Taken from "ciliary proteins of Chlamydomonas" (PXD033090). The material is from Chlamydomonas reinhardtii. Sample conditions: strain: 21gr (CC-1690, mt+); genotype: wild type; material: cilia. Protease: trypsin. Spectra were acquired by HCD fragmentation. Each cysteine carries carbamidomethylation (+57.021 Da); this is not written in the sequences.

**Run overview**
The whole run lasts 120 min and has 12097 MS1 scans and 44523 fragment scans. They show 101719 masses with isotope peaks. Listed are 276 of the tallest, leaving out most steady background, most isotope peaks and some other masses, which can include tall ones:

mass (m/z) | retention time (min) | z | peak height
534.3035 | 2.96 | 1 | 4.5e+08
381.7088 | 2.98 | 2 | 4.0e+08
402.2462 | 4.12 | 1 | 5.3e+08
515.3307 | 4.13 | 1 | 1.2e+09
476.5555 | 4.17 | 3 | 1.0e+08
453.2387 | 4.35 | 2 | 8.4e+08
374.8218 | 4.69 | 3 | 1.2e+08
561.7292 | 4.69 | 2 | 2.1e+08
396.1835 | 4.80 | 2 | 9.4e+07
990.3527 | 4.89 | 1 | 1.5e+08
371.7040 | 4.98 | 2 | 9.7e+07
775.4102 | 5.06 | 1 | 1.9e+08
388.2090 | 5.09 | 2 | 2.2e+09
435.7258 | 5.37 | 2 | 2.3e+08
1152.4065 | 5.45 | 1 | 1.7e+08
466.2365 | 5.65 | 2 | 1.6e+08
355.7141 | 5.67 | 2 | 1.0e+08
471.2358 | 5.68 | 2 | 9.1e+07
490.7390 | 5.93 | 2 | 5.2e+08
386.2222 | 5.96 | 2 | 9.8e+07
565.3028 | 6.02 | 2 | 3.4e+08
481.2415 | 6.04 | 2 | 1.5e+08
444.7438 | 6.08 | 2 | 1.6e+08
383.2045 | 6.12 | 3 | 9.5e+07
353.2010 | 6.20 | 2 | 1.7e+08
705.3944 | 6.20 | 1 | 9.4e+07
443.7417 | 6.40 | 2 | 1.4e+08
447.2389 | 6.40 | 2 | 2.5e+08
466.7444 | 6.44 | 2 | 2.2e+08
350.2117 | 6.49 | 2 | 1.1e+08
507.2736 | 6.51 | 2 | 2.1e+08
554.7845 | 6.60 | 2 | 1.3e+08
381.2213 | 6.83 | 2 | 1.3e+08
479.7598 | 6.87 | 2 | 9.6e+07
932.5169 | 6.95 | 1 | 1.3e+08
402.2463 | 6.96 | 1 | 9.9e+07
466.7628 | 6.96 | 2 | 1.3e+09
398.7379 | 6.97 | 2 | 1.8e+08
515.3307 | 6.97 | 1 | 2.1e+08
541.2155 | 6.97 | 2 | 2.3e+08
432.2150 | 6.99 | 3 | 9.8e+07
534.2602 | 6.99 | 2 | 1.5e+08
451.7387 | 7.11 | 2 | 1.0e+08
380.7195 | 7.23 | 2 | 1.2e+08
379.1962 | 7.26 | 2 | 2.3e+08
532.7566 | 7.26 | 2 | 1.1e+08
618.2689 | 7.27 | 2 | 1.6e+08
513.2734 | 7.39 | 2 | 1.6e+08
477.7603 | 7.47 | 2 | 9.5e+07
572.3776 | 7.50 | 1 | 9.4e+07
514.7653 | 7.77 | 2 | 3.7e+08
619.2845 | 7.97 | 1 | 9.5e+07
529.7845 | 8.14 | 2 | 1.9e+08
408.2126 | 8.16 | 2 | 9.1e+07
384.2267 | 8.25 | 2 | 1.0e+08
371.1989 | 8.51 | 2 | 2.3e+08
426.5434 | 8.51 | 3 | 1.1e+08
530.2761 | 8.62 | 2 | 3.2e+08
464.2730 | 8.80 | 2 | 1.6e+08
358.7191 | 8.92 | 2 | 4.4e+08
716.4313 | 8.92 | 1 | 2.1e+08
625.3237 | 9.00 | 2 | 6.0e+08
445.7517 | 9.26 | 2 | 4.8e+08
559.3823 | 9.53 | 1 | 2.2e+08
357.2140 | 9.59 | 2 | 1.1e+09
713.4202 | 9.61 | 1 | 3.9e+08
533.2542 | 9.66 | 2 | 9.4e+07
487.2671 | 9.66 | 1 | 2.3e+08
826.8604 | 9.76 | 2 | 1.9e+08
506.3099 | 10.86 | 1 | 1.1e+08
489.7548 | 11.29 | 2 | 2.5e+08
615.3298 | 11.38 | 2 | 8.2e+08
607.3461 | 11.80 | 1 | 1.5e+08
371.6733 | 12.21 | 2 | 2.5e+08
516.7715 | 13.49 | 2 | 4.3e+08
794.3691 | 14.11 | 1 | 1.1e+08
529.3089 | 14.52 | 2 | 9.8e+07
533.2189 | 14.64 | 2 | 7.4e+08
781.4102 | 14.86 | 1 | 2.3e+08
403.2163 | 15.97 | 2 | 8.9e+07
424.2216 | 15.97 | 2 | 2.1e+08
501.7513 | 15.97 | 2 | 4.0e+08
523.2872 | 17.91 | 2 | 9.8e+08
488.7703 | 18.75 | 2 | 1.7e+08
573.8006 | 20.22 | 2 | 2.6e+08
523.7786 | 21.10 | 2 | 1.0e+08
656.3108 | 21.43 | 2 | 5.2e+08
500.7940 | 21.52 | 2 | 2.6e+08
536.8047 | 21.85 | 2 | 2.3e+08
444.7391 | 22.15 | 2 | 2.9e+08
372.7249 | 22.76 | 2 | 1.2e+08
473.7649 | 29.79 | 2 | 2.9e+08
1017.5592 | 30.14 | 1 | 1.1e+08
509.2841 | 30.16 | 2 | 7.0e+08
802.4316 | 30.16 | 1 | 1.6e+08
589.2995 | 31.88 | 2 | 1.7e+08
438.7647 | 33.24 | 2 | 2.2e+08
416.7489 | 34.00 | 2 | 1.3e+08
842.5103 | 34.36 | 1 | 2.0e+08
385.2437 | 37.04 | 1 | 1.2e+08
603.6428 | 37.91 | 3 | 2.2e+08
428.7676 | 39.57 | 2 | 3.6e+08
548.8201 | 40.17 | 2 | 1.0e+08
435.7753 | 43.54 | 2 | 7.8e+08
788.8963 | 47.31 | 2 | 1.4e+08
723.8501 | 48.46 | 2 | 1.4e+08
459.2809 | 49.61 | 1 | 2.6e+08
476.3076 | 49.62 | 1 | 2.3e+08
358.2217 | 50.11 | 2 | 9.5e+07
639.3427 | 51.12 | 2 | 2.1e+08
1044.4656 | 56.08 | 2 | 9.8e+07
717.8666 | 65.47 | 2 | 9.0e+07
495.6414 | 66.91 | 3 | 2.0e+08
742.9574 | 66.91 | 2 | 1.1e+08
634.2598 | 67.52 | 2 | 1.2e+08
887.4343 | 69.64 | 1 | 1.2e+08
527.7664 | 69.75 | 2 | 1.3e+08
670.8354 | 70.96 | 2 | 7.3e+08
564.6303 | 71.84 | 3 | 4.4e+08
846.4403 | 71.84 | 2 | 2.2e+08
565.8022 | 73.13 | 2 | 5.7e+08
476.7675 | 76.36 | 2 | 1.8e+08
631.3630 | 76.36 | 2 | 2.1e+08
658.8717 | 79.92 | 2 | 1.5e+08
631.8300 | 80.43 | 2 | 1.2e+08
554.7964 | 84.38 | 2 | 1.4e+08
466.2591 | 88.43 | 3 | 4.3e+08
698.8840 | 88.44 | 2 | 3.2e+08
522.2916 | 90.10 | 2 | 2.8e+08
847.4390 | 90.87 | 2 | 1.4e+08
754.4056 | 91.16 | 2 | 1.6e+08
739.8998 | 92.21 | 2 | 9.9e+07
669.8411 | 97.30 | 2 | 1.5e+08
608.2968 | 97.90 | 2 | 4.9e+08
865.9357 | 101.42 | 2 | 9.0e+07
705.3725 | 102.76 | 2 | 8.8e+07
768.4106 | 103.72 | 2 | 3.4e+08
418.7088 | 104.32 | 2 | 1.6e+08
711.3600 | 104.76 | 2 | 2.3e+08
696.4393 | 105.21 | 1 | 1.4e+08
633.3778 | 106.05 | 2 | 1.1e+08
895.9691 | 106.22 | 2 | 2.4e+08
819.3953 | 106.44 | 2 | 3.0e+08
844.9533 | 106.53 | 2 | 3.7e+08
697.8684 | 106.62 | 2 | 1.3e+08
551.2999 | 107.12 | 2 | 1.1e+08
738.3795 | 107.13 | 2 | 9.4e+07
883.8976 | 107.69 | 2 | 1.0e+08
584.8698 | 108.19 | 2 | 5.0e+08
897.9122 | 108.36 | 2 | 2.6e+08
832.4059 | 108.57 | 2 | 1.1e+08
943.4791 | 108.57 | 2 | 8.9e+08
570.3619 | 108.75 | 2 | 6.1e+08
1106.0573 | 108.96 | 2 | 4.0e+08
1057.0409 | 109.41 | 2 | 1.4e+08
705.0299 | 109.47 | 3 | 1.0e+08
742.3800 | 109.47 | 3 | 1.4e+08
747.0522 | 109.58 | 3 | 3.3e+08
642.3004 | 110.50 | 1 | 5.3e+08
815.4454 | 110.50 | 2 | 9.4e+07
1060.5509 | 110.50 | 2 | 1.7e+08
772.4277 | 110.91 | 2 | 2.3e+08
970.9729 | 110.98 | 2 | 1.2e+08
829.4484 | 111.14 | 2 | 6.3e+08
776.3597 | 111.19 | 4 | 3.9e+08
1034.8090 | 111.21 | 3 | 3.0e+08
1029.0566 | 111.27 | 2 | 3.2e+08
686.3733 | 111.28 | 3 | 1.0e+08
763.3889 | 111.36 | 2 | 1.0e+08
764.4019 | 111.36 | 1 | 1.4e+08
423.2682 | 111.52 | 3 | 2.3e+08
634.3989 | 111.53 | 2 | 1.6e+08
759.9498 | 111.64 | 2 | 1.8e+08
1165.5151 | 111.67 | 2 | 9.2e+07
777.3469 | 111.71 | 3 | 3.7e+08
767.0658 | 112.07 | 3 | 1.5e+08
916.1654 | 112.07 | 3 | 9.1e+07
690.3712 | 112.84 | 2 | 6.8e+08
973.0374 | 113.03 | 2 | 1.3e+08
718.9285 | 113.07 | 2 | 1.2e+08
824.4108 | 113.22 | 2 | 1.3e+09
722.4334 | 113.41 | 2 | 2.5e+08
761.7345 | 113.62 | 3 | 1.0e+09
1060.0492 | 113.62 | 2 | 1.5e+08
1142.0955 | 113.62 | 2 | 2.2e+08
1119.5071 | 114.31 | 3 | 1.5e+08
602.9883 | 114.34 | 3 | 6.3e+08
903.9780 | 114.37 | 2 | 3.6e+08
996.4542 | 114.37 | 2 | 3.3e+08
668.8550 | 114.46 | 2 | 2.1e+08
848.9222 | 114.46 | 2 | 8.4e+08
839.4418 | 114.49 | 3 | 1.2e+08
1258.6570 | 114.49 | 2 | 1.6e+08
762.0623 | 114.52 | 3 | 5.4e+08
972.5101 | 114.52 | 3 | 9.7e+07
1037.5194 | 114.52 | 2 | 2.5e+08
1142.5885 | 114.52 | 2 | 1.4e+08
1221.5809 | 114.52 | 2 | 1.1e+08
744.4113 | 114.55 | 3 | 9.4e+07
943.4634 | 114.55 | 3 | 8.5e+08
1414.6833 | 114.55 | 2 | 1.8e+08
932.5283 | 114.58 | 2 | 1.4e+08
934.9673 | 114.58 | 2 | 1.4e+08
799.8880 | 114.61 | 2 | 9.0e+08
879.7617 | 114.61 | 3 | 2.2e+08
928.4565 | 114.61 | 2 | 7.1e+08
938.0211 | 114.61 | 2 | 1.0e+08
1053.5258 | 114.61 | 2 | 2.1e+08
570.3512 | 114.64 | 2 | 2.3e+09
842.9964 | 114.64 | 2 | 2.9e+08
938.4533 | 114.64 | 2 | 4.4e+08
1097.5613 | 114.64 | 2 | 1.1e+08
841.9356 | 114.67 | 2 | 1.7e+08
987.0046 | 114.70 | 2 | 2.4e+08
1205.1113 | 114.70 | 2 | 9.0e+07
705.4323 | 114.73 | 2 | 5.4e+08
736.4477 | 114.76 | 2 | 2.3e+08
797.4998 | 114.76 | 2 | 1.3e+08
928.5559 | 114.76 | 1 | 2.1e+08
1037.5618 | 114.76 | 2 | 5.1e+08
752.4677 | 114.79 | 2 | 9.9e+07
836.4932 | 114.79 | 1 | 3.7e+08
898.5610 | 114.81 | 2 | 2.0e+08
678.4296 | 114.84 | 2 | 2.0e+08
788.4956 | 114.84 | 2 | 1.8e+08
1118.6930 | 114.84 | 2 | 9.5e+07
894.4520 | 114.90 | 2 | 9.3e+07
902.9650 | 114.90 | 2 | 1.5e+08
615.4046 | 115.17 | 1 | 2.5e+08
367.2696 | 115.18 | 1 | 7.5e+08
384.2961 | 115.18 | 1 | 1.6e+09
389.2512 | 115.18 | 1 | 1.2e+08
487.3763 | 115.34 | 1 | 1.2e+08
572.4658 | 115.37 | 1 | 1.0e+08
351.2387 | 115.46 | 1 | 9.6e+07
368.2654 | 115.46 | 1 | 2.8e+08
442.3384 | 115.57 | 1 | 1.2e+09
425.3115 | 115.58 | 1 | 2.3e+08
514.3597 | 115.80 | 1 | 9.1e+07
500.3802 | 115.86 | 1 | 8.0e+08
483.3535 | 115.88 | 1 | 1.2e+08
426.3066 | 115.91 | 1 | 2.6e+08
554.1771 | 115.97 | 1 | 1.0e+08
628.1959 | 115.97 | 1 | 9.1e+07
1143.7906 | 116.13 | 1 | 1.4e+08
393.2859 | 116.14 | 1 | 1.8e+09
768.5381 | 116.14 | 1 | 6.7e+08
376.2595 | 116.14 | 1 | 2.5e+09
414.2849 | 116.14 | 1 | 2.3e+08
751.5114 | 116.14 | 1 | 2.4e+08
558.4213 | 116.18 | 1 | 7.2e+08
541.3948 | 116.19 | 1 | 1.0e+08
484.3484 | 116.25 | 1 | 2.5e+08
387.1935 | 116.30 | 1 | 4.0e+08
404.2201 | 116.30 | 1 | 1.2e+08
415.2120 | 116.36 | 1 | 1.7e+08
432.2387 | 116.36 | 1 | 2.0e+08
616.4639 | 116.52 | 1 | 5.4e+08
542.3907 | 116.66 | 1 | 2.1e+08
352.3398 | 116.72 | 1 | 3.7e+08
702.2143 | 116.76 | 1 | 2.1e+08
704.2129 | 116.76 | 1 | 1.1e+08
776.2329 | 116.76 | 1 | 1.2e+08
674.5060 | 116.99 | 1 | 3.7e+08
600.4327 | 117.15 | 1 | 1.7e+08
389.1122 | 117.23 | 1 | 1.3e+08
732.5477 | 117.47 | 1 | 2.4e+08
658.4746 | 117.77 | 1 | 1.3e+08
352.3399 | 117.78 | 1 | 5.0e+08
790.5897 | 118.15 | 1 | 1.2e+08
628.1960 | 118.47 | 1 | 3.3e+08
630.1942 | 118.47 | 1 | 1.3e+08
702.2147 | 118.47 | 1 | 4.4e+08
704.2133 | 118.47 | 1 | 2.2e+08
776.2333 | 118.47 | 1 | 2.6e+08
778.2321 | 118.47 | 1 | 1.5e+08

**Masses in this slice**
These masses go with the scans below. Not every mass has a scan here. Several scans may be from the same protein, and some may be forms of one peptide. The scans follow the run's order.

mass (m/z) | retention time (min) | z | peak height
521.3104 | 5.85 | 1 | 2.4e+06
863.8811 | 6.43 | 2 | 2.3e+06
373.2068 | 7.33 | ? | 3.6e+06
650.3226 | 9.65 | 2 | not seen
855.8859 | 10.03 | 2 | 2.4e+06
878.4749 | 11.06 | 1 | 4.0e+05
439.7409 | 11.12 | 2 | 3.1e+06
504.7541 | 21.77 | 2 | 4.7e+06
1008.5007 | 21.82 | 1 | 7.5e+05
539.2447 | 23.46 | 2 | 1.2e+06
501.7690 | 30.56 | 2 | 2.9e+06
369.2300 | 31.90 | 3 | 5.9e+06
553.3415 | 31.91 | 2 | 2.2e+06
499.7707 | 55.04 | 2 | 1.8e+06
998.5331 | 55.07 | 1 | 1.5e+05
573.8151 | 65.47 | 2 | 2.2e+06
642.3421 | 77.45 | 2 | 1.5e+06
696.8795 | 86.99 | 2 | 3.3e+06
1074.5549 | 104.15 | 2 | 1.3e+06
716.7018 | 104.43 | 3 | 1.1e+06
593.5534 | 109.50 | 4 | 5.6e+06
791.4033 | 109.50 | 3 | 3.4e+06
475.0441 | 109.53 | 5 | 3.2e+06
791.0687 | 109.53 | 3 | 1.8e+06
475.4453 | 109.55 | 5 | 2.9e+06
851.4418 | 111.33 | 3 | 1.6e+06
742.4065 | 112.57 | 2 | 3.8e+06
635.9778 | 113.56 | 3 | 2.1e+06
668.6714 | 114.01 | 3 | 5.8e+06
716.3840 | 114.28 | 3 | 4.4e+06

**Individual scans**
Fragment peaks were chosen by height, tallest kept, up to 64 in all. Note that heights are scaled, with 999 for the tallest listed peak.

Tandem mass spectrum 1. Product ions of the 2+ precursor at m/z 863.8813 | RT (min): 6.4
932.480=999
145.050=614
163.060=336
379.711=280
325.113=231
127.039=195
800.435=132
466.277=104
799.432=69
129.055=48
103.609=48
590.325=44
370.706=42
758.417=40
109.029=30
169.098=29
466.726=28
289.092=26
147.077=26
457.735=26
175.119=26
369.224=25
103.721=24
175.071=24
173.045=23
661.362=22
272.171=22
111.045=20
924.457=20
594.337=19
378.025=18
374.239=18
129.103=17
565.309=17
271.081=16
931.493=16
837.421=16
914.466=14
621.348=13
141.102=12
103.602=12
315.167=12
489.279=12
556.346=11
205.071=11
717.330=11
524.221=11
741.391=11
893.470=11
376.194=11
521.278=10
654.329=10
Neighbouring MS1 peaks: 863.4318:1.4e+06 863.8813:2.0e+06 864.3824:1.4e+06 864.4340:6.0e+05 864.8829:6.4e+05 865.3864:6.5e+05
Assignments: 175.119 is y1 +R, 272.171 is y2 +P, 369.224 is y3 +P, 466.277 is y4 +P, 594.337 is y6 +GA, 837.421 is y9 +GGE, 924.457 is y10 +S, 524.221 is b9-18
Hits:
1. AGGGGGGGANM(ox)SGGEGAPPPR 90%
From: Nephrocystin 3-like N-terminal domain-containing protein (CHLRE_01g039500v5, A0A2K3E799)

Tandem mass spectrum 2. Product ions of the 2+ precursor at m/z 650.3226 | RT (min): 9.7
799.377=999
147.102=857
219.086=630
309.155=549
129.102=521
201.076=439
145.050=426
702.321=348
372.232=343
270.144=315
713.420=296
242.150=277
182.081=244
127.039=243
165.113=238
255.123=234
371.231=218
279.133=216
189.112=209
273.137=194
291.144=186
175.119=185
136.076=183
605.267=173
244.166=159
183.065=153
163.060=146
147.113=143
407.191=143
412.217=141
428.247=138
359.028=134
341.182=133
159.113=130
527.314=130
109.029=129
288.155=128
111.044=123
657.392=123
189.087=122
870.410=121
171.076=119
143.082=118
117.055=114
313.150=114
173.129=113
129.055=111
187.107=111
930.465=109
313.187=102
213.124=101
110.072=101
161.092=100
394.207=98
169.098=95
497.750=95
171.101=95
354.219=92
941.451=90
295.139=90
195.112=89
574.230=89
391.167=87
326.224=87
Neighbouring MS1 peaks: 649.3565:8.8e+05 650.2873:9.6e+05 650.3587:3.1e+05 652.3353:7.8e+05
Assignments: 147.113 is y1 +K, 605.267 is y5, 702.321 is y6 +P, 799.377 is y7 +P, 870.410 is y8 +A, 941.451 is y9 +A, 189.087 is b2 +ST, 288.155 is b3 +V, 129.102 is y1-18, 171.076 is b2-18, 270.144 is b3-18, 341.182 is b4-18, 412.217 is b5-18, 161.092 is a2, 242.150 is internal VAA, 313.187 is internal VAAA
Hits:
1. STVAAAPPPCSNK 99%
From: Nephrocystin 3-like N-terminal domain-containing protein (CHLRE_01g039500v5, A0A2K3E799)

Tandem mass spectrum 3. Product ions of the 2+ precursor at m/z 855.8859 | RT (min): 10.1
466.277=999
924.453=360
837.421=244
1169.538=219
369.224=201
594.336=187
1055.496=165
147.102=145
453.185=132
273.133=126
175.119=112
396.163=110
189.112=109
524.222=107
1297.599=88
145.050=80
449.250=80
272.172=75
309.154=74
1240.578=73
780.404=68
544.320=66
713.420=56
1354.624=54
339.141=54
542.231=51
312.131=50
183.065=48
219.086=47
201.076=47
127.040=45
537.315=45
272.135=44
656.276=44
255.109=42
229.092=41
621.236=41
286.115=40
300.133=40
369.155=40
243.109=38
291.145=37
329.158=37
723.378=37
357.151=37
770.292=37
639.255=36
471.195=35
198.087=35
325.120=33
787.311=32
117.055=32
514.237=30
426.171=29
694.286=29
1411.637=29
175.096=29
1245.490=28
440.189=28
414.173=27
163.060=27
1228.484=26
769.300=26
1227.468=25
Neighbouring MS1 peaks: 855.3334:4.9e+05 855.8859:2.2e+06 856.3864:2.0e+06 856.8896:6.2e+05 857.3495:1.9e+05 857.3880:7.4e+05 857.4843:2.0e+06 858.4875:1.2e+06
Compared with scan 1, the neutral mass is about 15.99 Da lighter. The peaks in common include scan 1's y1, y2, y3, y4, y6, y9 and y10.
Assignments: 175.119 is y1 +R, 272.172 is y2 +P, 369.224 is y3 +P, 466.277 is y4 +P, 537.315 is y5 +A, 594.336 is y6 +G, 723.378 is y7 +E, 780.404 is y8 +G, 837.421 is y9 +G, 924.453 is y10 +S, 1055.496 is y11 +M, 1169.538 is y12 +N, 1240.578 is y13 +A, 1297.599 is y14 +G, 1354.624 is y15 +G, 1411.637 is y16 +G, 243.109 is b4, 300.133 is b5 +G, 357.151 is b6 +G, 414.173 is b7 +G, 471.195 is b8 +G, 542.231 is b9 +A, 656.276 is b10 +N, 787.311 is b11 +M, 1245.490 is b17, 449.250 is y4-17, 339.141 is b6-18, 396.163 is b7-18, 453.185 is b8-18, 524.222 is b9-18, 639.255 is b10-17, 769.300 is b11-18, 770.292 is b11-17, 272.135 is a5, 329.158 is a6, 514.237 is a9, 229.092 is internal GGGG
Hits:
1. AGGGGGGGANMSGGEGAPPPR 99%
From: Nephrocystin 3-like N-terminal domain-containing protein (CHLRE_01g039500v5, A0A2K3E799)

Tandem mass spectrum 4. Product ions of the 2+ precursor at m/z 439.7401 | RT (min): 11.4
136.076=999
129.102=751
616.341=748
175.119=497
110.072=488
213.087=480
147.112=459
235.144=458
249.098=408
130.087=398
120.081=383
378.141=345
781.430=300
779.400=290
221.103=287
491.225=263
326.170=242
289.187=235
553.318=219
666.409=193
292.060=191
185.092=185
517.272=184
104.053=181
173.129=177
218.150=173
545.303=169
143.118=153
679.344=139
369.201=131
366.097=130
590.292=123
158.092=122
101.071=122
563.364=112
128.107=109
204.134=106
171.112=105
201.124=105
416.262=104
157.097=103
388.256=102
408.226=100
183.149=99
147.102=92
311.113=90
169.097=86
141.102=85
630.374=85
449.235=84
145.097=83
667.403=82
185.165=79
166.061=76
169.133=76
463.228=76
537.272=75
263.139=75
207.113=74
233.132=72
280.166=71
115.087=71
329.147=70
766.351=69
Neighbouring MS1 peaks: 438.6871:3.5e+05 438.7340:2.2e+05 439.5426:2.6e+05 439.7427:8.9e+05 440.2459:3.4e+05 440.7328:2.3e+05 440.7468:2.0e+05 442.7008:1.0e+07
Assignments: 147.112 is y1 +K, 218.150 is y2 +A, 289.187 is y3 +A, 388.256 is y4 +V, 249.098 is b2 +(pyro)-QH, 378.141 is b3 +E, 491.225 is b4 +L, 590.292 is b5 +V, 129.102 is y1-18, 130.087 is y1-17, 201.124 is y2-17, 221.103 is a2, 463.228 is a4, 101.071 is immonium Q, 110.072 is immonium H
Hits:
1. (pyro)-QHELVAAK 99%
From: Nephrocystin 3-like N-terminal domain-containing protein (CHLRE_01g039500v5, A0A2K3E799)

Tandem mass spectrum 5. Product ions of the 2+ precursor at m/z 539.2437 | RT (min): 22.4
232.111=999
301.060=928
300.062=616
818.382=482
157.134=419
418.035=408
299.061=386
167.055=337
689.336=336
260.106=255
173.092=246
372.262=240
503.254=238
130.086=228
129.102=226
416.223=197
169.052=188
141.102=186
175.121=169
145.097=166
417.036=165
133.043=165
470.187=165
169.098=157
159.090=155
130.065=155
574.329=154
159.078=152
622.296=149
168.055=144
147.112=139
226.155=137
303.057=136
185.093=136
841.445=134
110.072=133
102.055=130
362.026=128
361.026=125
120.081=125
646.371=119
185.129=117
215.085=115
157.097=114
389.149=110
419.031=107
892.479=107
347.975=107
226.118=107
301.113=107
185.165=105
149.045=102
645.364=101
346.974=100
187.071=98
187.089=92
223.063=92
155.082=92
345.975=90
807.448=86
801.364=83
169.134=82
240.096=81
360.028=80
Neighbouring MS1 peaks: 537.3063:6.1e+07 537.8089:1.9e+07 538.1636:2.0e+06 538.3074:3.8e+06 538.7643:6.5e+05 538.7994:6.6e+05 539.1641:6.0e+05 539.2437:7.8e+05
Assignments: 175.121 is y1 +R, 416.223 is y4 +PSG, 503.254 is y5 +S, 689.336 is y6 +W, 818.382 is y7 +E, 260.106 is b2 +CV, 389.149 is b3 +E, 801.364 is y7-17, 133.043 is a1, 232.111 is a2, 102.055 is immonium E, 159.090 is immonium W
Hits:
1. CVEWSPSGR 99%
From: Nephrocystin 3-like N-terminal domain-containing protein (CHLRE_01g039500v5, A0A2K3E799)

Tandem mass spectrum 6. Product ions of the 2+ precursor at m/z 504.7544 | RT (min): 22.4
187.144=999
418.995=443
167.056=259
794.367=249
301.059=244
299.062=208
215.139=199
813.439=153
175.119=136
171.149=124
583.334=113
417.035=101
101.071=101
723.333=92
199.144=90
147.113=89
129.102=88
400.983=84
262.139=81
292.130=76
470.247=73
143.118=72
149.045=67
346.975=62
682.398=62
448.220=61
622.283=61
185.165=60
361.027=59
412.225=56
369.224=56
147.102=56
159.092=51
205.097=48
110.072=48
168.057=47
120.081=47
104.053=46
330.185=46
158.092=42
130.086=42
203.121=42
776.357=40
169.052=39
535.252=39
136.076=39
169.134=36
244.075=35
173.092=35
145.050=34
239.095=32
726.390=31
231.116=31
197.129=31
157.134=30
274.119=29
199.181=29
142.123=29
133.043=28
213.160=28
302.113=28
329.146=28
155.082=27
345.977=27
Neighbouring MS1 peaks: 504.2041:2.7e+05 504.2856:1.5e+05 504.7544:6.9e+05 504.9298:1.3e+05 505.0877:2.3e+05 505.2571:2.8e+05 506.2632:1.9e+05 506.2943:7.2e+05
Assignments: 147.113 is y1 +K, 262.139 is y2 +D, 448.220 is y3 +W, 535.252 is y4 +S, 622.283 is y5 +S, 723.333 is y6 +T, 794.367 is y7 +A, 215.139 is b2 +TL, 129.102 is y1-18, 130.086 is y1-17, 776.357 is y7-18, 197.129 is b2-18, 187.144 is a2, 159.092 is immonium W
Hits:
1. TLATSSWDK 99%
From: Nephrocystin 3-like N-terminal domain-containing protein (CHLRE_01g039500v5, A0A2K3E799)

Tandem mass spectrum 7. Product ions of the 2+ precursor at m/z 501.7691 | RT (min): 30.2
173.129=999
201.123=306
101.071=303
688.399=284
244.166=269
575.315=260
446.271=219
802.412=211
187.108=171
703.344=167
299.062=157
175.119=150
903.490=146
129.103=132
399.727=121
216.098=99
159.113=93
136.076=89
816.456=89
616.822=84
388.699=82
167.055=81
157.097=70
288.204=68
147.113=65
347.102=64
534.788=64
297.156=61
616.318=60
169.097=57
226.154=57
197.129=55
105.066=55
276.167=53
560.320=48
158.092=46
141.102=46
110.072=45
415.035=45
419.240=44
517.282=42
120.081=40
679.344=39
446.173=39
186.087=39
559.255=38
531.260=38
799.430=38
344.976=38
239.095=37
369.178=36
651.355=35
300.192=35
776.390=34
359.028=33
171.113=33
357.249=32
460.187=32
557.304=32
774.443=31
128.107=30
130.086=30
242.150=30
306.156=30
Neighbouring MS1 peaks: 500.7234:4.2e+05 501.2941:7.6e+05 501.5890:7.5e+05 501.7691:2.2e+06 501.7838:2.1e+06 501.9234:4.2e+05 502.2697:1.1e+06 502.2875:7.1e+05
Assignments: 147.113 is y1 +K, 244.166 is y2 +P, 357.249 is y3 +L, 517.282 is y4 +C, 703.344 is y6 +GE, 802.412 is y7 +V, 201.123 is b2 +TV, 300.192 is b3 +V, 129.103 is y1-18, 130.086 is y1-17, 226.154 is y2-18, 173.129 is a2, 347.102 is internal GEC, 446.173 is internal VGEC, 460.187 is internal GECL
Hits:
1. TVVGECLPK 99%
From: Nephrocystin 3-like N-terminal domain-containing protein (CHLRE_01g039500v5, A0A2K3E799)
Likely co-fragmented peptide: VSQLEGLTR/2 at m/z 501.78, with 175.119 is y1, 187.108 is b2, 276.167 is y2, 446.271 is y4, 575.315 is y5, 688.399 is y6, 816.456 is y7, 903.490 is y8

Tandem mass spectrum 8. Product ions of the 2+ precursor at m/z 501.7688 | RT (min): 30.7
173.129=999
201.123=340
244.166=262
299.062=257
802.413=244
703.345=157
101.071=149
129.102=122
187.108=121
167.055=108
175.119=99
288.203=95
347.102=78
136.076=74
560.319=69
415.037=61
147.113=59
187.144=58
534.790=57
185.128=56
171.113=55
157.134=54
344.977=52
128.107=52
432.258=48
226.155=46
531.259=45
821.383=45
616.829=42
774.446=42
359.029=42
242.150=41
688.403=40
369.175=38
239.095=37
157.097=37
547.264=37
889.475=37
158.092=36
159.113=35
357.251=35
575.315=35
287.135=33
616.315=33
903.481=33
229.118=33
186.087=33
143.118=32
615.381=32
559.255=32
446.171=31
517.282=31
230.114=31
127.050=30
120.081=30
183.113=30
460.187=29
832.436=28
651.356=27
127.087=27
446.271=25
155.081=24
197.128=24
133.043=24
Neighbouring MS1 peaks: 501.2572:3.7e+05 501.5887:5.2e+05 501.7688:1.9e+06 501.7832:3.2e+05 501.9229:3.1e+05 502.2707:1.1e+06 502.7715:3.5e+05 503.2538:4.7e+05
The same precursor as scan 7. Shared peaks include that scan's b2, y1, y2, y3, y4, y6 and y7.
Assignments: 147.113 is y1 +K, 244.166 is y2 +P, 357.251 is y3 +L, 517.282 is y4 +C, 703.345 is y6 +GE, 802.413 is y7 +V, 201.123 is b2 +TV, 129.102 is y1-18, 226.155 is y2-18, 183.113 is b2-18, 173.129 is a2, 157.097 is internal VG, 347.102 is internal GEC, 446.171 is internal VGEC, 460.187 is internal GECL, 133.043 is immonium C(cam)
Hits:
1. TVVGECLPK 99%
From: Nephrocystin 3-like N-terminal domain-containing protein (CHLRE_01g039500v5, A0A2K3E799)

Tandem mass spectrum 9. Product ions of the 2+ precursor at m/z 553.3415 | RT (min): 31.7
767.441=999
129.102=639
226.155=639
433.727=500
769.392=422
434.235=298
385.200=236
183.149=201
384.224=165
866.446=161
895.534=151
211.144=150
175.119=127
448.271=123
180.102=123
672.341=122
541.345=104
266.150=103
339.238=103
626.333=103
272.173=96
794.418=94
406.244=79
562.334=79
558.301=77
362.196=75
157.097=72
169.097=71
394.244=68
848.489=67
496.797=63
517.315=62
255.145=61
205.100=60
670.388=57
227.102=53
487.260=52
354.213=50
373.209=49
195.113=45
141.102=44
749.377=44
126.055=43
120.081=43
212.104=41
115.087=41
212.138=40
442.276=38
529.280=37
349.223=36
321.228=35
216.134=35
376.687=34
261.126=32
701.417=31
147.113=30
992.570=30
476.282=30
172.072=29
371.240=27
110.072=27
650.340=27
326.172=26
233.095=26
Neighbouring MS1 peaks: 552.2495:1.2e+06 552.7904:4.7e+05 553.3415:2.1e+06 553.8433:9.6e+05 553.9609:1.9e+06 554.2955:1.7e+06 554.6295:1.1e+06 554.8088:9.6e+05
Assignments: 175.119 is y1 +R, 371.240 is y3 +PV, 442.276 is y4 +A, 541.345 is y5 +V, 670.388 is y6 +E, 767.441 is y7 +P, 384.224 is y7(2+), 895.534 is y8 +K, 448.271 is y8(2+), 496.797 is y9(2+) +P, 211.144 is b2 +LP, 339.238 is b3 +K, 354.213 is y3-17, 321.228 is b3-18, 183.149 is a2, 326.172 is internal PEV
Hits:
1. LPKPEVAPVR 98%
From: Nephrocystin 3-like N-terminal domain-containing protein (CHLRE_01g039500v5, A0A2K3E799)
Likely co-fragmented peptide: TMKPPAPAPPNASQPR/3 at m/z 553.96, with 233.095 is b2, 272.173 is y2, 487.260 is y4, 558.301 is y5, 626.333 is b6, 672.341 is y6, 769.392 is y7, 794.418 is b8, 866.446 is y8

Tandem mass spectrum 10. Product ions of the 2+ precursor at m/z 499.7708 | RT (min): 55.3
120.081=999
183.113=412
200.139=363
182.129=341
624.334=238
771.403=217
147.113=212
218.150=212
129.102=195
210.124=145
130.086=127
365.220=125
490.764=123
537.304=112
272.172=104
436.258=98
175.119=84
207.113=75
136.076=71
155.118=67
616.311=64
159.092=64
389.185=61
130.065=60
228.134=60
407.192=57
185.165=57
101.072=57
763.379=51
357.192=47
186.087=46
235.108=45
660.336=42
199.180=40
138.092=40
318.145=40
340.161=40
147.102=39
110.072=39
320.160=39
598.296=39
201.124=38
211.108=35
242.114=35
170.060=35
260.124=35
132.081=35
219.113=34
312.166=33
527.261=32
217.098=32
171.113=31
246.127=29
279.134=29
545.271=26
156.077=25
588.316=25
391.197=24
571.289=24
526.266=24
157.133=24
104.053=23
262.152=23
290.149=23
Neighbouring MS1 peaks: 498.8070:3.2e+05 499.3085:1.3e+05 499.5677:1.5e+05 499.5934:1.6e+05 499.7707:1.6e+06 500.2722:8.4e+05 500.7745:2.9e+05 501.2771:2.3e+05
Assignments: 147.113 is y1 +K, 218.150 is y2 +A, 365.220 is y3 +F, 436.258 is y4 +A, 537.304 is y5 +T, 624.334 is y6 +S, 771.403 is y7 +F, 228.134 is b2 +QV, 129.102 is y1-18, 130.086 is y1-17, 201.124 is y2-17, 210.124 is b2-18, 211.108 is b2-17, 357.192 is b3-18, 545.271 is b5-18, 616.311 is b6-18, 763.379 is b7-18, 101.072 is a1, 200.139 is a2, 490.764 is precursor-18(2+), 207.113 is internal FS-28, 217.098 is internal FS-18, 219.113 is internal AF, 235.108 is internal FS, 242.114 is internal STA-18, 260.124 is internal STA, 290.149 is internal AFA, 320.160 is internal TAF, 391.197 is internal TAFA, 407.192 is internal FSTA, 120.081 is immonium F
Hits:
1. QVFSTAFAK 99%
From: Nephrocystin 3-like N-terminal domain-containing protein (CHLRE_01g039500v5, A0A2K3E799)

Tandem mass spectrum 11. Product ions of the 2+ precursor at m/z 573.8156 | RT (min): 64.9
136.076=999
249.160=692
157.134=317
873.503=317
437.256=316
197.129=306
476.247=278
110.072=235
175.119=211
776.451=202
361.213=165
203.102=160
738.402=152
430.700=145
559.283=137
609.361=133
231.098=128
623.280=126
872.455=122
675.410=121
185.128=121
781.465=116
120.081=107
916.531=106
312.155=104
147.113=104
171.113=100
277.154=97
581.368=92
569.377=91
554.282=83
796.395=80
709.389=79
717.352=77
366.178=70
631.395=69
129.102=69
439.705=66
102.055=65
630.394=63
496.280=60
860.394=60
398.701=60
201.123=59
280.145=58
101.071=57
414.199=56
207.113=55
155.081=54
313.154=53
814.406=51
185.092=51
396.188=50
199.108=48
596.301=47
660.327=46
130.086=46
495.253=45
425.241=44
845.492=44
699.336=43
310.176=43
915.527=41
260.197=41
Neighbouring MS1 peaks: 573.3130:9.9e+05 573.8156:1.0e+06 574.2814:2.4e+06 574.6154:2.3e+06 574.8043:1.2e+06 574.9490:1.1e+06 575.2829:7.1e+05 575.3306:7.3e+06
Assignments: 175.119 is y1 +R, 630.394 is y6, 915.527 is y9 +ADV, 231.098 is b2 +TE, 203.102 is a2, 102.055 is immonium E, 631.395 is y6 M+1, 916.531 is y9 M+1
Hits:
1. TEADVVATALR via the M+1 peak 50%
From: Nephrocystin 3-like N-terminal domain-containing protein (CHLRE_01g039500v5, A0A2K3E799), if the peptide is right

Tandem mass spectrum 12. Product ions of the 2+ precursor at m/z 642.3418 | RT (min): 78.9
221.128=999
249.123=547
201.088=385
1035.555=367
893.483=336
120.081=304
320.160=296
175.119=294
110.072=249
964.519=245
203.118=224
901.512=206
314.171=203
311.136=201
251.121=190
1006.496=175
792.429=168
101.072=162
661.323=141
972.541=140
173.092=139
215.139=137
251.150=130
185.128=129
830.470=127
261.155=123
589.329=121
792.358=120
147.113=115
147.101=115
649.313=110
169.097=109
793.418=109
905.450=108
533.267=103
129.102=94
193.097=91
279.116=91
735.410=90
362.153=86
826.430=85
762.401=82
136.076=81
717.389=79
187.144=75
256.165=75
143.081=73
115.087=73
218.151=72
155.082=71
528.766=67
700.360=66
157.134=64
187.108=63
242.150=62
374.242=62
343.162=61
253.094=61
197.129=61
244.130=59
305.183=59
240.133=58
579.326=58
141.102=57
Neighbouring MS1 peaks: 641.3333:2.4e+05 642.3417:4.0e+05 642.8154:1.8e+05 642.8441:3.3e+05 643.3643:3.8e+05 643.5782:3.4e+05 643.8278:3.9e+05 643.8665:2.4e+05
Assignments: 175.119 is y1 +R, 579.326 is y4 +QYL, 735.410 is y6 +GV, 792.429 is y7 +G, 893.483 is y8 +T, 964.519 is y9 +A, 1035.555 is y10 +A, 249.123 is b2 +TF, 320.160 is b3 +A, 221.128 is a2, 244.130 is internal AAT, 101.072 is immonium Q, 120.081 is immonium F, 136.076 is immonium Y
Hits:
1. TFAATGGVQYLR 99%
From: Nephrocystin 3-like N-terminal domain-containing protein (CHLRE_01g039500v5, A0A2K3E799)

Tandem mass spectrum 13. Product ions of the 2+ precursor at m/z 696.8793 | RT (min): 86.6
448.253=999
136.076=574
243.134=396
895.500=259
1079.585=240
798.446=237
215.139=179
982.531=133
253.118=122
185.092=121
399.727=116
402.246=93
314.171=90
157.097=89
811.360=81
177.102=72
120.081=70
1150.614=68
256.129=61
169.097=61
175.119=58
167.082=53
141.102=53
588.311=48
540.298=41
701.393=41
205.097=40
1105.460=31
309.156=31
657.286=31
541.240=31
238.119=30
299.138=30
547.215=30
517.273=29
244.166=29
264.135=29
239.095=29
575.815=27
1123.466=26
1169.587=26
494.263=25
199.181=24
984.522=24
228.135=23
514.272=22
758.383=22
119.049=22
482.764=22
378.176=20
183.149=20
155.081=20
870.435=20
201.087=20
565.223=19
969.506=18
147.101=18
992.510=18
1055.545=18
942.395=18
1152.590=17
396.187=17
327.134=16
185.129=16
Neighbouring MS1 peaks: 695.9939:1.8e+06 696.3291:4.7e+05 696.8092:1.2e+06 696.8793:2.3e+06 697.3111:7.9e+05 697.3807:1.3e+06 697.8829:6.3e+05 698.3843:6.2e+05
Assignments: 175.119 is y1 +R, 402.246 is y3 +VQ, 517.273 is y4 +D, 588.311 is y5 +A, 701.393 is y6 +L, 798.446 is y7 +P, 399.727 is y7(2+), 895.500 is y8 +P, 448.253 is y8(2+), 982.531 is y9 +S, 1079.585 is y10 +P, 540.298 is y10(2+), 1150.614 is y11 +A, 575.815 is y11(2+), 243.134 is b2 +LE, 314.171 is b3 +A, 482.764 is y9-18(2+), 215.139 is a2, 141.102 is internal AP-28, 157.097 is internal PS-28, 167.082 is internal PS-18, 169.097 is internal AP, 185.092 is internal PS, 185.129 is internal LA, 201.087 is internal EA, 228.135 is internal VQ, 238.119 is internal APS-18, 256.129 is internal APS, 494.263 is internal PPLAD
Hits:
1. LEAPSPPLADVQR 99%
From: Nephrocystin 3-like N-terminal domain-containing protein (CHLRE_01g039500v5, A0A2K3E799)

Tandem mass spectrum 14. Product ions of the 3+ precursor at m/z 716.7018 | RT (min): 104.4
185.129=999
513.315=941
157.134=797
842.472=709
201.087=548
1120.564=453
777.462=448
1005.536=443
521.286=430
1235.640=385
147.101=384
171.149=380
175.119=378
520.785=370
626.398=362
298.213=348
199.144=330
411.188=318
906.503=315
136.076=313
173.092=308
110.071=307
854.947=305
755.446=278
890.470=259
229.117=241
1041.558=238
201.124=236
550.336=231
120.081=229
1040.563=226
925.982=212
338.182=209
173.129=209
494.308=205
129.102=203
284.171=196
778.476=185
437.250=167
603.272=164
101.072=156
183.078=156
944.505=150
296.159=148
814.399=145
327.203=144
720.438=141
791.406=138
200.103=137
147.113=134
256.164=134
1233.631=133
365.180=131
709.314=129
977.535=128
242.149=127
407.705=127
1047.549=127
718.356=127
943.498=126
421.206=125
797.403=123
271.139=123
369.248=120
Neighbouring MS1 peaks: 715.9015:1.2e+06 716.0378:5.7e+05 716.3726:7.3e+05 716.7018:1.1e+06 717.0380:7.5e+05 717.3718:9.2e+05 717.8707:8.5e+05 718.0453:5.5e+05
Assignments: 175.119 is y1 +R, 338.182 is y2 +Y, 437.250 is y3 +V, 550.336 is y4 +L, 720.438 is y6 +GI, 777.462 is y7 +G, 906.503 is y8 +E, 977.535 is y9 +A, 1235.640 is y13, 201.124 is b2 +VT, 814.399 is b10, 1047.549 is y10-17, 173.129 is a2, 101.072 is immonium Q, 136.076 is immonium Y
Hits:
1. VTGGSAAAQAVGGGSAEGGILVYR 90%
From: Nephrocystin 3-like N-terminal domain-containing protein (CHLRE_01g039500v5, A0A2K3E799)

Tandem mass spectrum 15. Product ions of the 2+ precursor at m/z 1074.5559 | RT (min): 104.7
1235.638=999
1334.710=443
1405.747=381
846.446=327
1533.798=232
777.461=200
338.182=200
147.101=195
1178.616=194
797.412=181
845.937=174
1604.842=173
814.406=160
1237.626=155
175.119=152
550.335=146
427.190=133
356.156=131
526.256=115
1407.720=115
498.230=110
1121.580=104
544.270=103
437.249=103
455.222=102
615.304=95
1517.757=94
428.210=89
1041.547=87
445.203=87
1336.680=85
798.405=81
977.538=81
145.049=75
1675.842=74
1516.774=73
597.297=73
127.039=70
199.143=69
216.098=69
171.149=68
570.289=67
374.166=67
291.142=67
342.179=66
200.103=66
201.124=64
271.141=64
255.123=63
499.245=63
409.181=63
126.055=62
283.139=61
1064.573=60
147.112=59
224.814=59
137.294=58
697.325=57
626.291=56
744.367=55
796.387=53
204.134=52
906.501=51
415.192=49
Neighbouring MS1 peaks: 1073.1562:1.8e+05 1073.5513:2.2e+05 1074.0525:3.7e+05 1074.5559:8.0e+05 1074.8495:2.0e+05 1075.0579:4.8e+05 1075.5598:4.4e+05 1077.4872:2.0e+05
The same neutral mass as scan 14, in a different charge state and at about the same time. The peaks in common include scan 14's y1, y2, y3, y4, y7, y8, y9 and y13.
Assignments: 175.119 is y1 +R, 338.182 is y2 +Y, 437.249 is y3 +V, 550.335 is y4 +L, 777.461 is y7 +GGI, 906.501 is y8 +E, 977.538 is y9 +A, 1064.573 is y10 +S, 1121.580 is y11 +G, 1178.616 is y12 +G, 1235.638 is y13 +G, 1334.710 is y14 +V, 1405.747 is y15 +A, 1533.798 is y16 +Q, 1604.842 is y17 +A, 201.124 is b2 +VT, 544.270 is b7, 615.304 is b8 +A, 814.406 is b10 +QA, 1516.774 is y16-17, 455.222 is b6-18, 526.256 is b7-18, 597.297 is b8-18, 796.387 is b10-18, 200.103 is internal AQ, 216.098 is internal TGG, 271.141 is internal AAQ, 342.179 is internal AAAQ
Hits:
1. VTGGSAAAQAVGGGSAEGGILVYR 99%
From: Nephrocystin 3-like N-terminal domain-containing protein (CHLRE_01g039500v5, A0A2K3E799)

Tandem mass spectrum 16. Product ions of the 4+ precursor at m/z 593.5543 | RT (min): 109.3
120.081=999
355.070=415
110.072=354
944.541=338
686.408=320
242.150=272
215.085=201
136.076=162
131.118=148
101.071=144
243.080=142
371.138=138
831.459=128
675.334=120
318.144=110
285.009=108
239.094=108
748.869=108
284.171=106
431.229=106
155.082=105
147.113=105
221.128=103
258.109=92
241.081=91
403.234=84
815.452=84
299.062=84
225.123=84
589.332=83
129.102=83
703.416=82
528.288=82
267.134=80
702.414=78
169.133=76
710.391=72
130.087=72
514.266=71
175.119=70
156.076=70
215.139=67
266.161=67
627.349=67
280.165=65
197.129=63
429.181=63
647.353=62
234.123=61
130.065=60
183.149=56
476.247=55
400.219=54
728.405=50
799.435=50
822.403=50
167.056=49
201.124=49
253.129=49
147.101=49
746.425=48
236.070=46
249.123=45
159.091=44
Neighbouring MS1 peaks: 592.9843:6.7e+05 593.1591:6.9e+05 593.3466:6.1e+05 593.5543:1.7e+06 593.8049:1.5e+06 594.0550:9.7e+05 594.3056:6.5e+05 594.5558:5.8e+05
Assignments: 147.113 is y1 +K, 284.171 is y2 +H, 647.353 is y5 +YSL, 746.425 is y6 +V, 675.334 is y11(2+), 748.869 is y12(2+) +F, 822.403 is y13(2+) +F, 431.229 is b4, 528.288 is b5 +P, 627.349 is b6 +V, 728.405 is b7 +T, 129.102 is y1-18, 130.087 is y1-17, 266.161 is y2-18, 710.391 is b7-18, 183.149 is a2, 403.234 is a4, 318.144 is internal PGY, 514.266 is internal PGYPV, 110.072 is immonium H, 120.081 is immonium F, 136.076 is immonium Y
Hits:
1. LPGYPVTFFAEEHHVYSLHK 99%
From: Nephrocystin 3-like N-terminal domain-containing protein (CHLRE_01g039500v5, A0A2K3E799)

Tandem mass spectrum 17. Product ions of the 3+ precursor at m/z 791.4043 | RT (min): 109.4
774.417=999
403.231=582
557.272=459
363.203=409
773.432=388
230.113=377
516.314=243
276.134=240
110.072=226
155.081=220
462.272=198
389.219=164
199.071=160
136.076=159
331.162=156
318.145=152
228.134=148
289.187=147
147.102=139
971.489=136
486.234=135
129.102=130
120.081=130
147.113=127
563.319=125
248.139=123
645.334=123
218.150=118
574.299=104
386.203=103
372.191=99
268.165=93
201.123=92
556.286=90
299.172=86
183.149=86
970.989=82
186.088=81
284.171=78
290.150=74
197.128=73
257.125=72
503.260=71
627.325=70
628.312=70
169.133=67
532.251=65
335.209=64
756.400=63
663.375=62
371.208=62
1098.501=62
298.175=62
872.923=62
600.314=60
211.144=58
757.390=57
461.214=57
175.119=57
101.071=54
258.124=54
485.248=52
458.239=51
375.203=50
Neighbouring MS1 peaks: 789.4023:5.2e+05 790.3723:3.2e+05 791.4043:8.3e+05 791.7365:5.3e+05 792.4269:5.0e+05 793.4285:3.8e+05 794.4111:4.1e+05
Assignments: 147.113 is y1 +K, 284.171 is y2 +H, 872.923 is y14(2+), 970.989 is y16(2+) +PV, 211.144 is b2 +LP, 268.165 is b3 +G, 129.102 is y1-18, 183.149 is a2, 110.072 is immonium H, 120.081 is immonium F, 136.076 is immonium Y, 971.489 is y16(2+) M+1
Hits:
1. LPGYPVTFFAEEHHVYSLHK via the M+1 peak 65%
From: Nephrocystin 3-like N-terminal domain-containing protein (CHLRE_01g039500v5, A0A2K3E799), if the peptide is right

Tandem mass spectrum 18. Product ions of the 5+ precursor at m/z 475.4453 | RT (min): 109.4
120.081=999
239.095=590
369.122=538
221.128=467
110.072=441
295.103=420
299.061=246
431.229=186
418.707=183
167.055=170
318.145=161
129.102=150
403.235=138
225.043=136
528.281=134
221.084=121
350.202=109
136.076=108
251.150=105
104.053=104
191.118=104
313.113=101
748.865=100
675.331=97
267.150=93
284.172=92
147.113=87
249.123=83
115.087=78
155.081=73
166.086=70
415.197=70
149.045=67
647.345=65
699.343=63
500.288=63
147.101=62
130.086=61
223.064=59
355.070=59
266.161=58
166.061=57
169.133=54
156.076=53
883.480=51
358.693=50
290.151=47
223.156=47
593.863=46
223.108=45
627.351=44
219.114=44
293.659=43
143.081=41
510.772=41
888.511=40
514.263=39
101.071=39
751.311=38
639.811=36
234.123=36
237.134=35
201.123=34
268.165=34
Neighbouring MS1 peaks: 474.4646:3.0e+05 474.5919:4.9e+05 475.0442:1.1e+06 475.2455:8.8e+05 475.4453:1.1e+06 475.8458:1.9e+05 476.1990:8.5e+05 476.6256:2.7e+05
Assignments: 147.113 is y1 +K, 284.172 is y2 +H, 647.345 is y5 +YSL, 883.480 is y7 +HV, 510.772 is y8(2+) +H, 639.811 is y10(2+) +EE, 675.331 is y11(2+) +A, 748.865 is y12(2+) +F, 268.165 is b3 +LPG, 431.229 is b4 +Y, 528.281 is b5 +P, 627.351 is b6 +V, 129.102 is y1-18, 130.086 is y1-17, 266.161 is y2-18, 403.235 is a4, 500.288 is a5, 318.145 is internal PGY, 415.197 is internal PGYP, 514.263 is internal PGYPV, 110.072 is immonium H, 120.081 is immonium F, 136.076 is immonium Y
Hits:
1. LPGYPVTFFAEEHHVYSLHK via the M+2 peak 99%
From: Nephrocystin 3-like N-terminal domain-containing protein (CHLRE_01g039500v5, A0A2K3E799)

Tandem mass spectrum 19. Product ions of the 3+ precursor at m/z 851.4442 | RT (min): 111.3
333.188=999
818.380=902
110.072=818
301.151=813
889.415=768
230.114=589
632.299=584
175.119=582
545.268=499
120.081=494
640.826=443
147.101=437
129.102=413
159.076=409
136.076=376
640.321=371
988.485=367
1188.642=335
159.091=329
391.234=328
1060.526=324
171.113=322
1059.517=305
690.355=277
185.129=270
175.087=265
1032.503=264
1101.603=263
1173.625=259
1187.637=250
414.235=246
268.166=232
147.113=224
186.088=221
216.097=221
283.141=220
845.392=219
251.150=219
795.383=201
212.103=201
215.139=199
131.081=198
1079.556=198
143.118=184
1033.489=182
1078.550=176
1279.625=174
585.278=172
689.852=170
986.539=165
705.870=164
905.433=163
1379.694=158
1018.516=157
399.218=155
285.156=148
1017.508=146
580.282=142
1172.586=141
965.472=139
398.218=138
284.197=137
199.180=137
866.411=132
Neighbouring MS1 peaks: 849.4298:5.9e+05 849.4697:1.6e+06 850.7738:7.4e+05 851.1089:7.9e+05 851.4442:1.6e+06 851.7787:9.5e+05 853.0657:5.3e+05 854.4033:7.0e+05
Assignments: 175.119 is y1 +R, 333.188 is y3 +GT, 545.268 is y5 +PD, 632.299 is y6 +S, 818.380 is y7 +W, 889.415 is y8 +A, 988.485 is y9 +V, 1059.517 is y10 +A, 159.076 is b2 +SA, 230.114 is b3 +A, 301.151 is b4 +A, 414.235 is b5 +I, 640.321 is b15(2+), 689.852 is b16(2+) +V, 216.097 is y4-17(2+), 1060.526 is y22-17(2+), 212.103 is b3-18, 283.141 is b4-18, 131.081 is a2, 143.118 is internal AV-28, 171.113 is internal AV, 185.129 is internal AI, 284.197 is internal AVL, 285.156 is internal AGVG, 110.072 is immonium H, 159.091 is immonium W, 640.826 is b15(2+) M+1, 690.355 is b16(2+) M+1
Hits:
1. SAAAIASAGVGHSQAVLAVAWSPDGTR via the M+2 peak 99%
From: Nephrocystin 3-like N-terminal domain-containing protein (CHLRE_01g039500v5, A0A2K3E799)

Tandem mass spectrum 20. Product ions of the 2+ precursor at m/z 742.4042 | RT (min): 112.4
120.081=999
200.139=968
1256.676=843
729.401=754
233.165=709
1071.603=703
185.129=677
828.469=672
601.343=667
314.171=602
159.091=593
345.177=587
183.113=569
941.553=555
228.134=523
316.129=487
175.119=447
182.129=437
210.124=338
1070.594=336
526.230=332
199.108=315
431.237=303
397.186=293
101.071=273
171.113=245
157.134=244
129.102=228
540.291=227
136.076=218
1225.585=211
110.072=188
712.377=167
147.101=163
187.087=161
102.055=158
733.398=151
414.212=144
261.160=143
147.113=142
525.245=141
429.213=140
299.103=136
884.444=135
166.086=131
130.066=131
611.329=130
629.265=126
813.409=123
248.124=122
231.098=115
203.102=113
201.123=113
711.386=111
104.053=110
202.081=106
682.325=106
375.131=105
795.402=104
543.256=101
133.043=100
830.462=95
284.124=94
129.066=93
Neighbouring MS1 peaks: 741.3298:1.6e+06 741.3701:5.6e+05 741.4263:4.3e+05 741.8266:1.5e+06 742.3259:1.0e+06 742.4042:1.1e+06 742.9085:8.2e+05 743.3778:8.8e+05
Assignments: 175.119 is y1 +R, 431.237 is y4 +GAQ, 601.343 is y6 +GL, 729.401 is y7 +Q, 828.469 is y8 +V, 941.553 is y9 +L, 1070.594 is y10 +E, 1256.676 is y11 +W, 228.134 is b2 +QV, 414.212 is b3 +W, 543.256 is b4 +E, 712.377 is y7-17, 210.124 is b2-18, 397.186 is b3-17, 525.245 is b4-18, 526.230 is b4-17, 101.071 is a1, 200.139 is a2, 733.398 is precursor-18(2+), 129.066 is internal GA, 171.113 is internal GL, 316.129 is internal WE, 429.213 is internal WEL, 102.055 is immonium E, 159.091 is immonium W
Hits:
1. QVWELVQGLGAQR 99%
From: Nephrocystin 3-like N-terminal domain-containing protein (CHLRE_01g039500v5, A0A2K3E799)

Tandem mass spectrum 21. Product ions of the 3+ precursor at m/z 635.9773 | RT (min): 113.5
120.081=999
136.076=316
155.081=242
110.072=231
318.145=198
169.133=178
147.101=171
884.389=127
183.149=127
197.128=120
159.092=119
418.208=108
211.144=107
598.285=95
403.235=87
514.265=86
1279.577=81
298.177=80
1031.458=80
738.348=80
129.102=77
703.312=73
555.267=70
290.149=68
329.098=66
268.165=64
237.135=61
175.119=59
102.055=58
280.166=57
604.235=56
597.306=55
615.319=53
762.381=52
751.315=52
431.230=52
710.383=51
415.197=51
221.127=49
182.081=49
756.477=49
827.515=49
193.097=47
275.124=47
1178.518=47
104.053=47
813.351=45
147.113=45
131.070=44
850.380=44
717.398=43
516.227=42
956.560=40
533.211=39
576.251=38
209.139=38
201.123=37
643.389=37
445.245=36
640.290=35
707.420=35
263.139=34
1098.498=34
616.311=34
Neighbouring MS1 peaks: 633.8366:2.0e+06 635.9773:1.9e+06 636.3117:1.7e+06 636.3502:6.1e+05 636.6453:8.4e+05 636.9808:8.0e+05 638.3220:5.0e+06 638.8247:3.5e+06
Relative to scan 16, this peptide measures about 465.28 Da lighter. Recurring here: that scan's b4. Moved by the same mass, divided by the ion's charge: scan 16's y5 to 182.081 (y1 here), y12(2+) to 516.227 (y8(2+) here).
Assignments: 182.081 is y1 +Y, 418.208 is y3 +HV, 555.267 is y4 +H, 813.351 is y6 +EE, 884.389 is y7 +A, 1031.458 is y8 +F, 516.227 is y8(2+), 1178.518 is y9 +F, 1279.577 is y10 +T, 640.290 is y10(2+), 738.348 is y12(2+) +PV, 598.285 is y15(3+) +PGY, 211.144 is b2 +LP, 268.165 is b3 +G, 431.230 is b4 +Y, 263.139 is y2-18, 710.383 is b7-18, 183.149 is a2, 403.235 is a4, 155.081 is internal PG, 169.133 is internal PV-28, 197.128 is internal PV, 201.123 is internal VT, 209.139 is internal HV-28, 237.135 is internal HV, 275.124 is internal HH, 280.166 is internal PVT-18, 298.177 is internal PVT, 318.145 is internal PGY, 415.197 is internal PGYP, 445.245 is internal PVTF, 514.265 is internal PGYPV, 533.211 is internal EEHH, 102.055 is immonium E, 110.072 is immonium H, 120.081 is immonium F, 136.076 is immonium Y
Hits:
1. LPGYPVTFFAEEHHVY 99%
From: Nephrocystin 3-like N-terminal domain-containing protein (CHLRE_01g039500v5, A0A2K3E799)

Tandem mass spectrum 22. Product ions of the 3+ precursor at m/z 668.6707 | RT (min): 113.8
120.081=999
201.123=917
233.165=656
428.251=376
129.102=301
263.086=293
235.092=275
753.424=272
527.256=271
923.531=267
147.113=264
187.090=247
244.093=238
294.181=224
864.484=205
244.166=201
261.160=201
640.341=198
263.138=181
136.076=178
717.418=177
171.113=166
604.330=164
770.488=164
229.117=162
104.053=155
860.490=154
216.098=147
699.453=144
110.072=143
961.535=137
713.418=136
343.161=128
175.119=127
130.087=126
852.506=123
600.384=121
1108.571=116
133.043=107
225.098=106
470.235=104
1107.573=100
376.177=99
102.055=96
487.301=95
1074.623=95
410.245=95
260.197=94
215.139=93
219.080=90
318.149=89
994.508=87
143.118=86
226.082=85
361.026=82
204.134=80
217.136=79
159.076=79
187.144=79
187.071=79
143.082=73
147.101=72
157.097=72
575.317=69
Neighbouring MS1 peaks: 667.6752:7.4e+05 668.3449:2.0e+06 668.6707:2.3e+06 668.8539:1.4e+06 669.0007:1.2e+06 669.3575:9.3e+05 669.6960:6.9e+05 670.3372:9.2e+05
Assignments: 147.113 is y1 +K, 204.134 is y2 +G, 470.235 is y4 +HE, 527.256 is y5 +G, 640.341 is y6 +L, 753.424 is y7 +L, 923.531 is y9 +AV, 261.160 is b2 +LF, 129.102 is y1-18, 130.087 is y1-17, 233.165 is a2, 102.055 is immonium E, 110.072 is immonium H, 120.081 is immonium F, 133.043 is immonium C(cam)
Hits:
1. LFDTGSGECIAVLLGHEGK via the M+1 peak 99%
From: Nephrocystin 3-like N-terminal domain-containing protein (CHLRE_01g039500v5, A0A2K3E799)

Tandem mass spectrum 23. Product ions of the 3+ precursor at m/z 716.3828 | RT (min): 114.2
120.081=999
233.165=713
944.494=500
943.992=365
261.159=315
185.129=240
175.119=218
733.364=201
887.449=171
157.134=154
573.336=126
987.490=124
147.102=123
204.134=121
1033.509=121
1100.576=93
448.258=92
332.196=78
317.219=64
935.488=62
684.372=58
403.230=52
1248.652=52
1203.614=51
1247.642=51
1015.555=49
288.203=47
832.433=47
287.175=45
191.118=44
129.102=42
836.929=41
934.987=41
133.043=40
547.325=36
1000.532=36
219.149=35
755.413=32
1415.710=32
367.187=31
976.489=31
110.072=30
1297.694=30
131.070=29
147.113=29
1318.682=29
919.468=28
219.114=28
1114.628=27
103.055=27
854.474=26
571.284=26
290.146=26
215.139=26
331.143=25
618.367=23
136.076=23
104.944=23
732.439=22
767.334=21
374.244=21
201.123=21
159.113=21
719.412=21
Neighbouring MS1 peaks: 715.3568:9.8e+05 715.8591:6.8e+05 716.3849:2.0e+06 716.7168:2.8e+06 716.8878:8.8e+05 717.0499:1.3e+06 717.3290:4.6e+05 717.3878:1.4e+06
Assignments: 175.119 is y1 +R, 290.146 is y2 +D, 403.230 is y3 +L, 573.336 is y5 +GL, 733.364 is y6 +C, 367.187 is y6(2+), 832.433 is y7 +V, 919.468 is y8 +S, 976.489 is y9 +G, 1033.509 is y10 +G, 1203.614 is y12 +AV, 836.929 is y16(2+), 887.449 is y17(2+) +T, 943.992 is y18(2+) +L, 1000.532 is y19(2+) +L, 261.159 is b2 +FL, 374.244 is b3 +L, 732.439 is b6 +TTR, 1015.555 is b9 +PDA, 1114.628 is b10 +V, 934.987 is y18-18(2+), 1297.694 is b13-18, 233.165 is a2, 215.139 is internal LT, 331.143 is internal CGL, 120.081 is immonium F, 133.043 is immonium C(cam), 935.488 is y18-18(2+) M+1, 944.494 is y18(2+) M+1
Hits:
1. FLLTTRPDAVGGSVCGLLDR 99%
From: Nephrocystin 3-like N-terminal domain-containing protein (CHLRE_01g039500v5, A0A2K3E799)

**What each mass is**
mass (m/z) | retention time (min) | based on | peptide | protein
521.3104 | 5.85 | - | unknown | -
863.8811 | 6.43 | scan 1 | AGGGGGGGANM(ox)SGGEGAPPPR | Nephrocystin 3-like N-terminal domain-containing protein (A0A2K3E799)
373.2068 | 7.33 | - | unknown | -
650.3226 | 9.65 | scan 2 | STVAAAPPPCSNK | Nephrocystin 3-like N-terminal domain-containing protein (A0A2K3E799)
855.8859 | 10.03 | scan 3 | AGGGGGGGANMSGGEGAPPPR | Nephrocystin 3-like N-terminal domain-containing protein (A0A2K3E799)
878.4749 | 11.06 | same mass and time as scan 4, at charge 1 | (pyro)-QHELVAAK | Nephrocystin 3-like N-terminal domain-containing protein (A0A2K3E799)
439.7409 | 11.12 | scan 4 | (pyro)-QHELVAAK | Nephrocystin 3-like N-terminal domain-containing protein (A0A2K3E799)
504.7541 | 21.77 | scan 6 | TLATSSWDK | Nephrocystin 3-like N-terminal domain-containing protein (A0A2K3E799)
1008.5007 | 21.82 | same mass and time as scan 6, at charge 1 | TLATSSWDK | Nephrocystin 3-like N-terminal domain-containing protein (A0A2K3E799)
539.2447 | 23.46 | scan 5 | CVEWSPSGR | Nephrocystin 3-like N-terminal domain-containing protein (A0A2K3E799)
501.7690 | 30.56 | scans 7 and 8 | TVVGECLPK | Nephrocystin 3-like N-terminal domain-containing protein (A0A2K3E799)
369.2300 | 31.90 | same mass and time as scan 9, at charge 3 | LPKPEVAPVR | Nephrocystin 3-like N-terminal domain-containing protein (A0A2K3E799)
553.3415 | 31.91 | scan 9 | LPKPEVAPVR | Nephrocystin 3-like N-terminal domain-containing protein (A0A2K3E799)
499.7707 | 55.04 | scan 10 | QVFSTAFAK | Nephrocystin 3-like N-terminal domain-containing protein (A0A2K3E799)
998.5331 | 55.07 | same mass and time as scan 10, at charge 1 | QVFSTAFAK | Nephrocystin 3-like N-terminal domain-containing protein (A0A2K3E799)
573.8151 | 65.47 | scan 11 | TEADVVATALR via the M+1 peak (uncertain) | Nephrocystin 3-like N-terminal domain-containing protein (A0A2K3E799), if the peptide is right
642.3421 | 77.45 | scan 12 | TFAATGGVQYLR | Nephrocystin 3-like N-terminal domain-containing protein (A0A2K3E799)
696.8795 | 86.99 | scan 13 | LEAPSPPLADVQR | Nephrocystin 3-like N-terminal domain-containing protein (A0A2K3E799)
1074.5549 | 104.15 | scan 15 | VTGGSAAAQAVGGGSAEGGILVYR | Nephrocystin 3-like N-terminal domain-containing protein (A0A2K3E799)
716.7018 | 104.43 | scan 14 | VTGGSAAAQAVGGGSAEGGILVYR | Nephrocystin 3-like N-terminal domain-containing protein (A0A2K3E799)
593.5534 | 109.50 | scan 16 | LPGYPVTFFAEEHHVYSLHK | Nephrocystin 3-like N-terminal domain-containing protein (A0A2K3E799)
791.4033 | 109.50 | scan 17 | LPGYPVTFFAEEHHVYSLHK via the M+1 peak (uncertain) | Nephrocystin 3-like N-terminal domain-containing protein (A0A2K3E799), if the peptide is right
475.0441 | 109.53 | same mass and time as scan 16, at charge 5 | LPGYPVTFFAEEHHVYSLHK | Nephrocystin 3-like N-terminal domain-containing protein (A0A2K3E799)
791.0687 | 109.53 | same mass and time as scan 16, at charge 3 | LPGYPVTFFAEEHHVYSLHK | Nephrocystin 3-like N-terminal domain-containing protein (A0A2K3E799)
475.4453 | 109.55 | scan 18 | LPGYPVTFFAEEHHVYSLHK via the M+2 peak | Nephrocystin 3-like N-terminal domain-containing protein (A0A2K3E799)
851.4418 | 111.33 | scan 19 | SAAAIASAGVGHSQAVLAVAWSPDGTR via the M+2 peak | Nephrocystin 3-like N-terminal domain-containing protein (A0A2K3E799)
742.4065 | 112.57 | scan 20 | QVWELVQGLGAQR | Nephrocystin 3-like N-terminal domain-containing protein (A0A2K3E799)
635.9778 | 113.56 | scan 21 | LPGYPVTFFAEEHHVY | Nephrocystin 3-like N-terminal domain-containing protein (A0A2K3E799)
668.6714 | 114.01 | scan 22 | LFDTGSGECIAVLLGHEGK via the M+1 peak | Nephrocystin 3-like N-terminal domain-containing protein (A0A2K3E799)
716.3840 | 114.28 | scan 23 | FLLTTRPDAVGGSVCGLLDR | Nephrocystin 3-like N-terminal domain-containing protein (A0A2K3E799)

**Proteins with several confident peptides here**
- Scans 1, 2, 3, 4, 5, 6, 7, 8, 9, 10, 12, 13, 14, 15, 16, 18, 19, 20, 21, 22 and 23: 17 peptides of Nephrocystin 3-like N-terminal domain-containing protein (CHLRE_01g039500v5, A0A2K3E799). These scans cover residues 482-494, 512-543, 550-582, 603-621, 651-670, 760-772, 778-785, 823-856, 895-913, 916-924, 1098-1106 and 1171-1197 of its 1481 residues. Scans 11 and 17 may belong here too.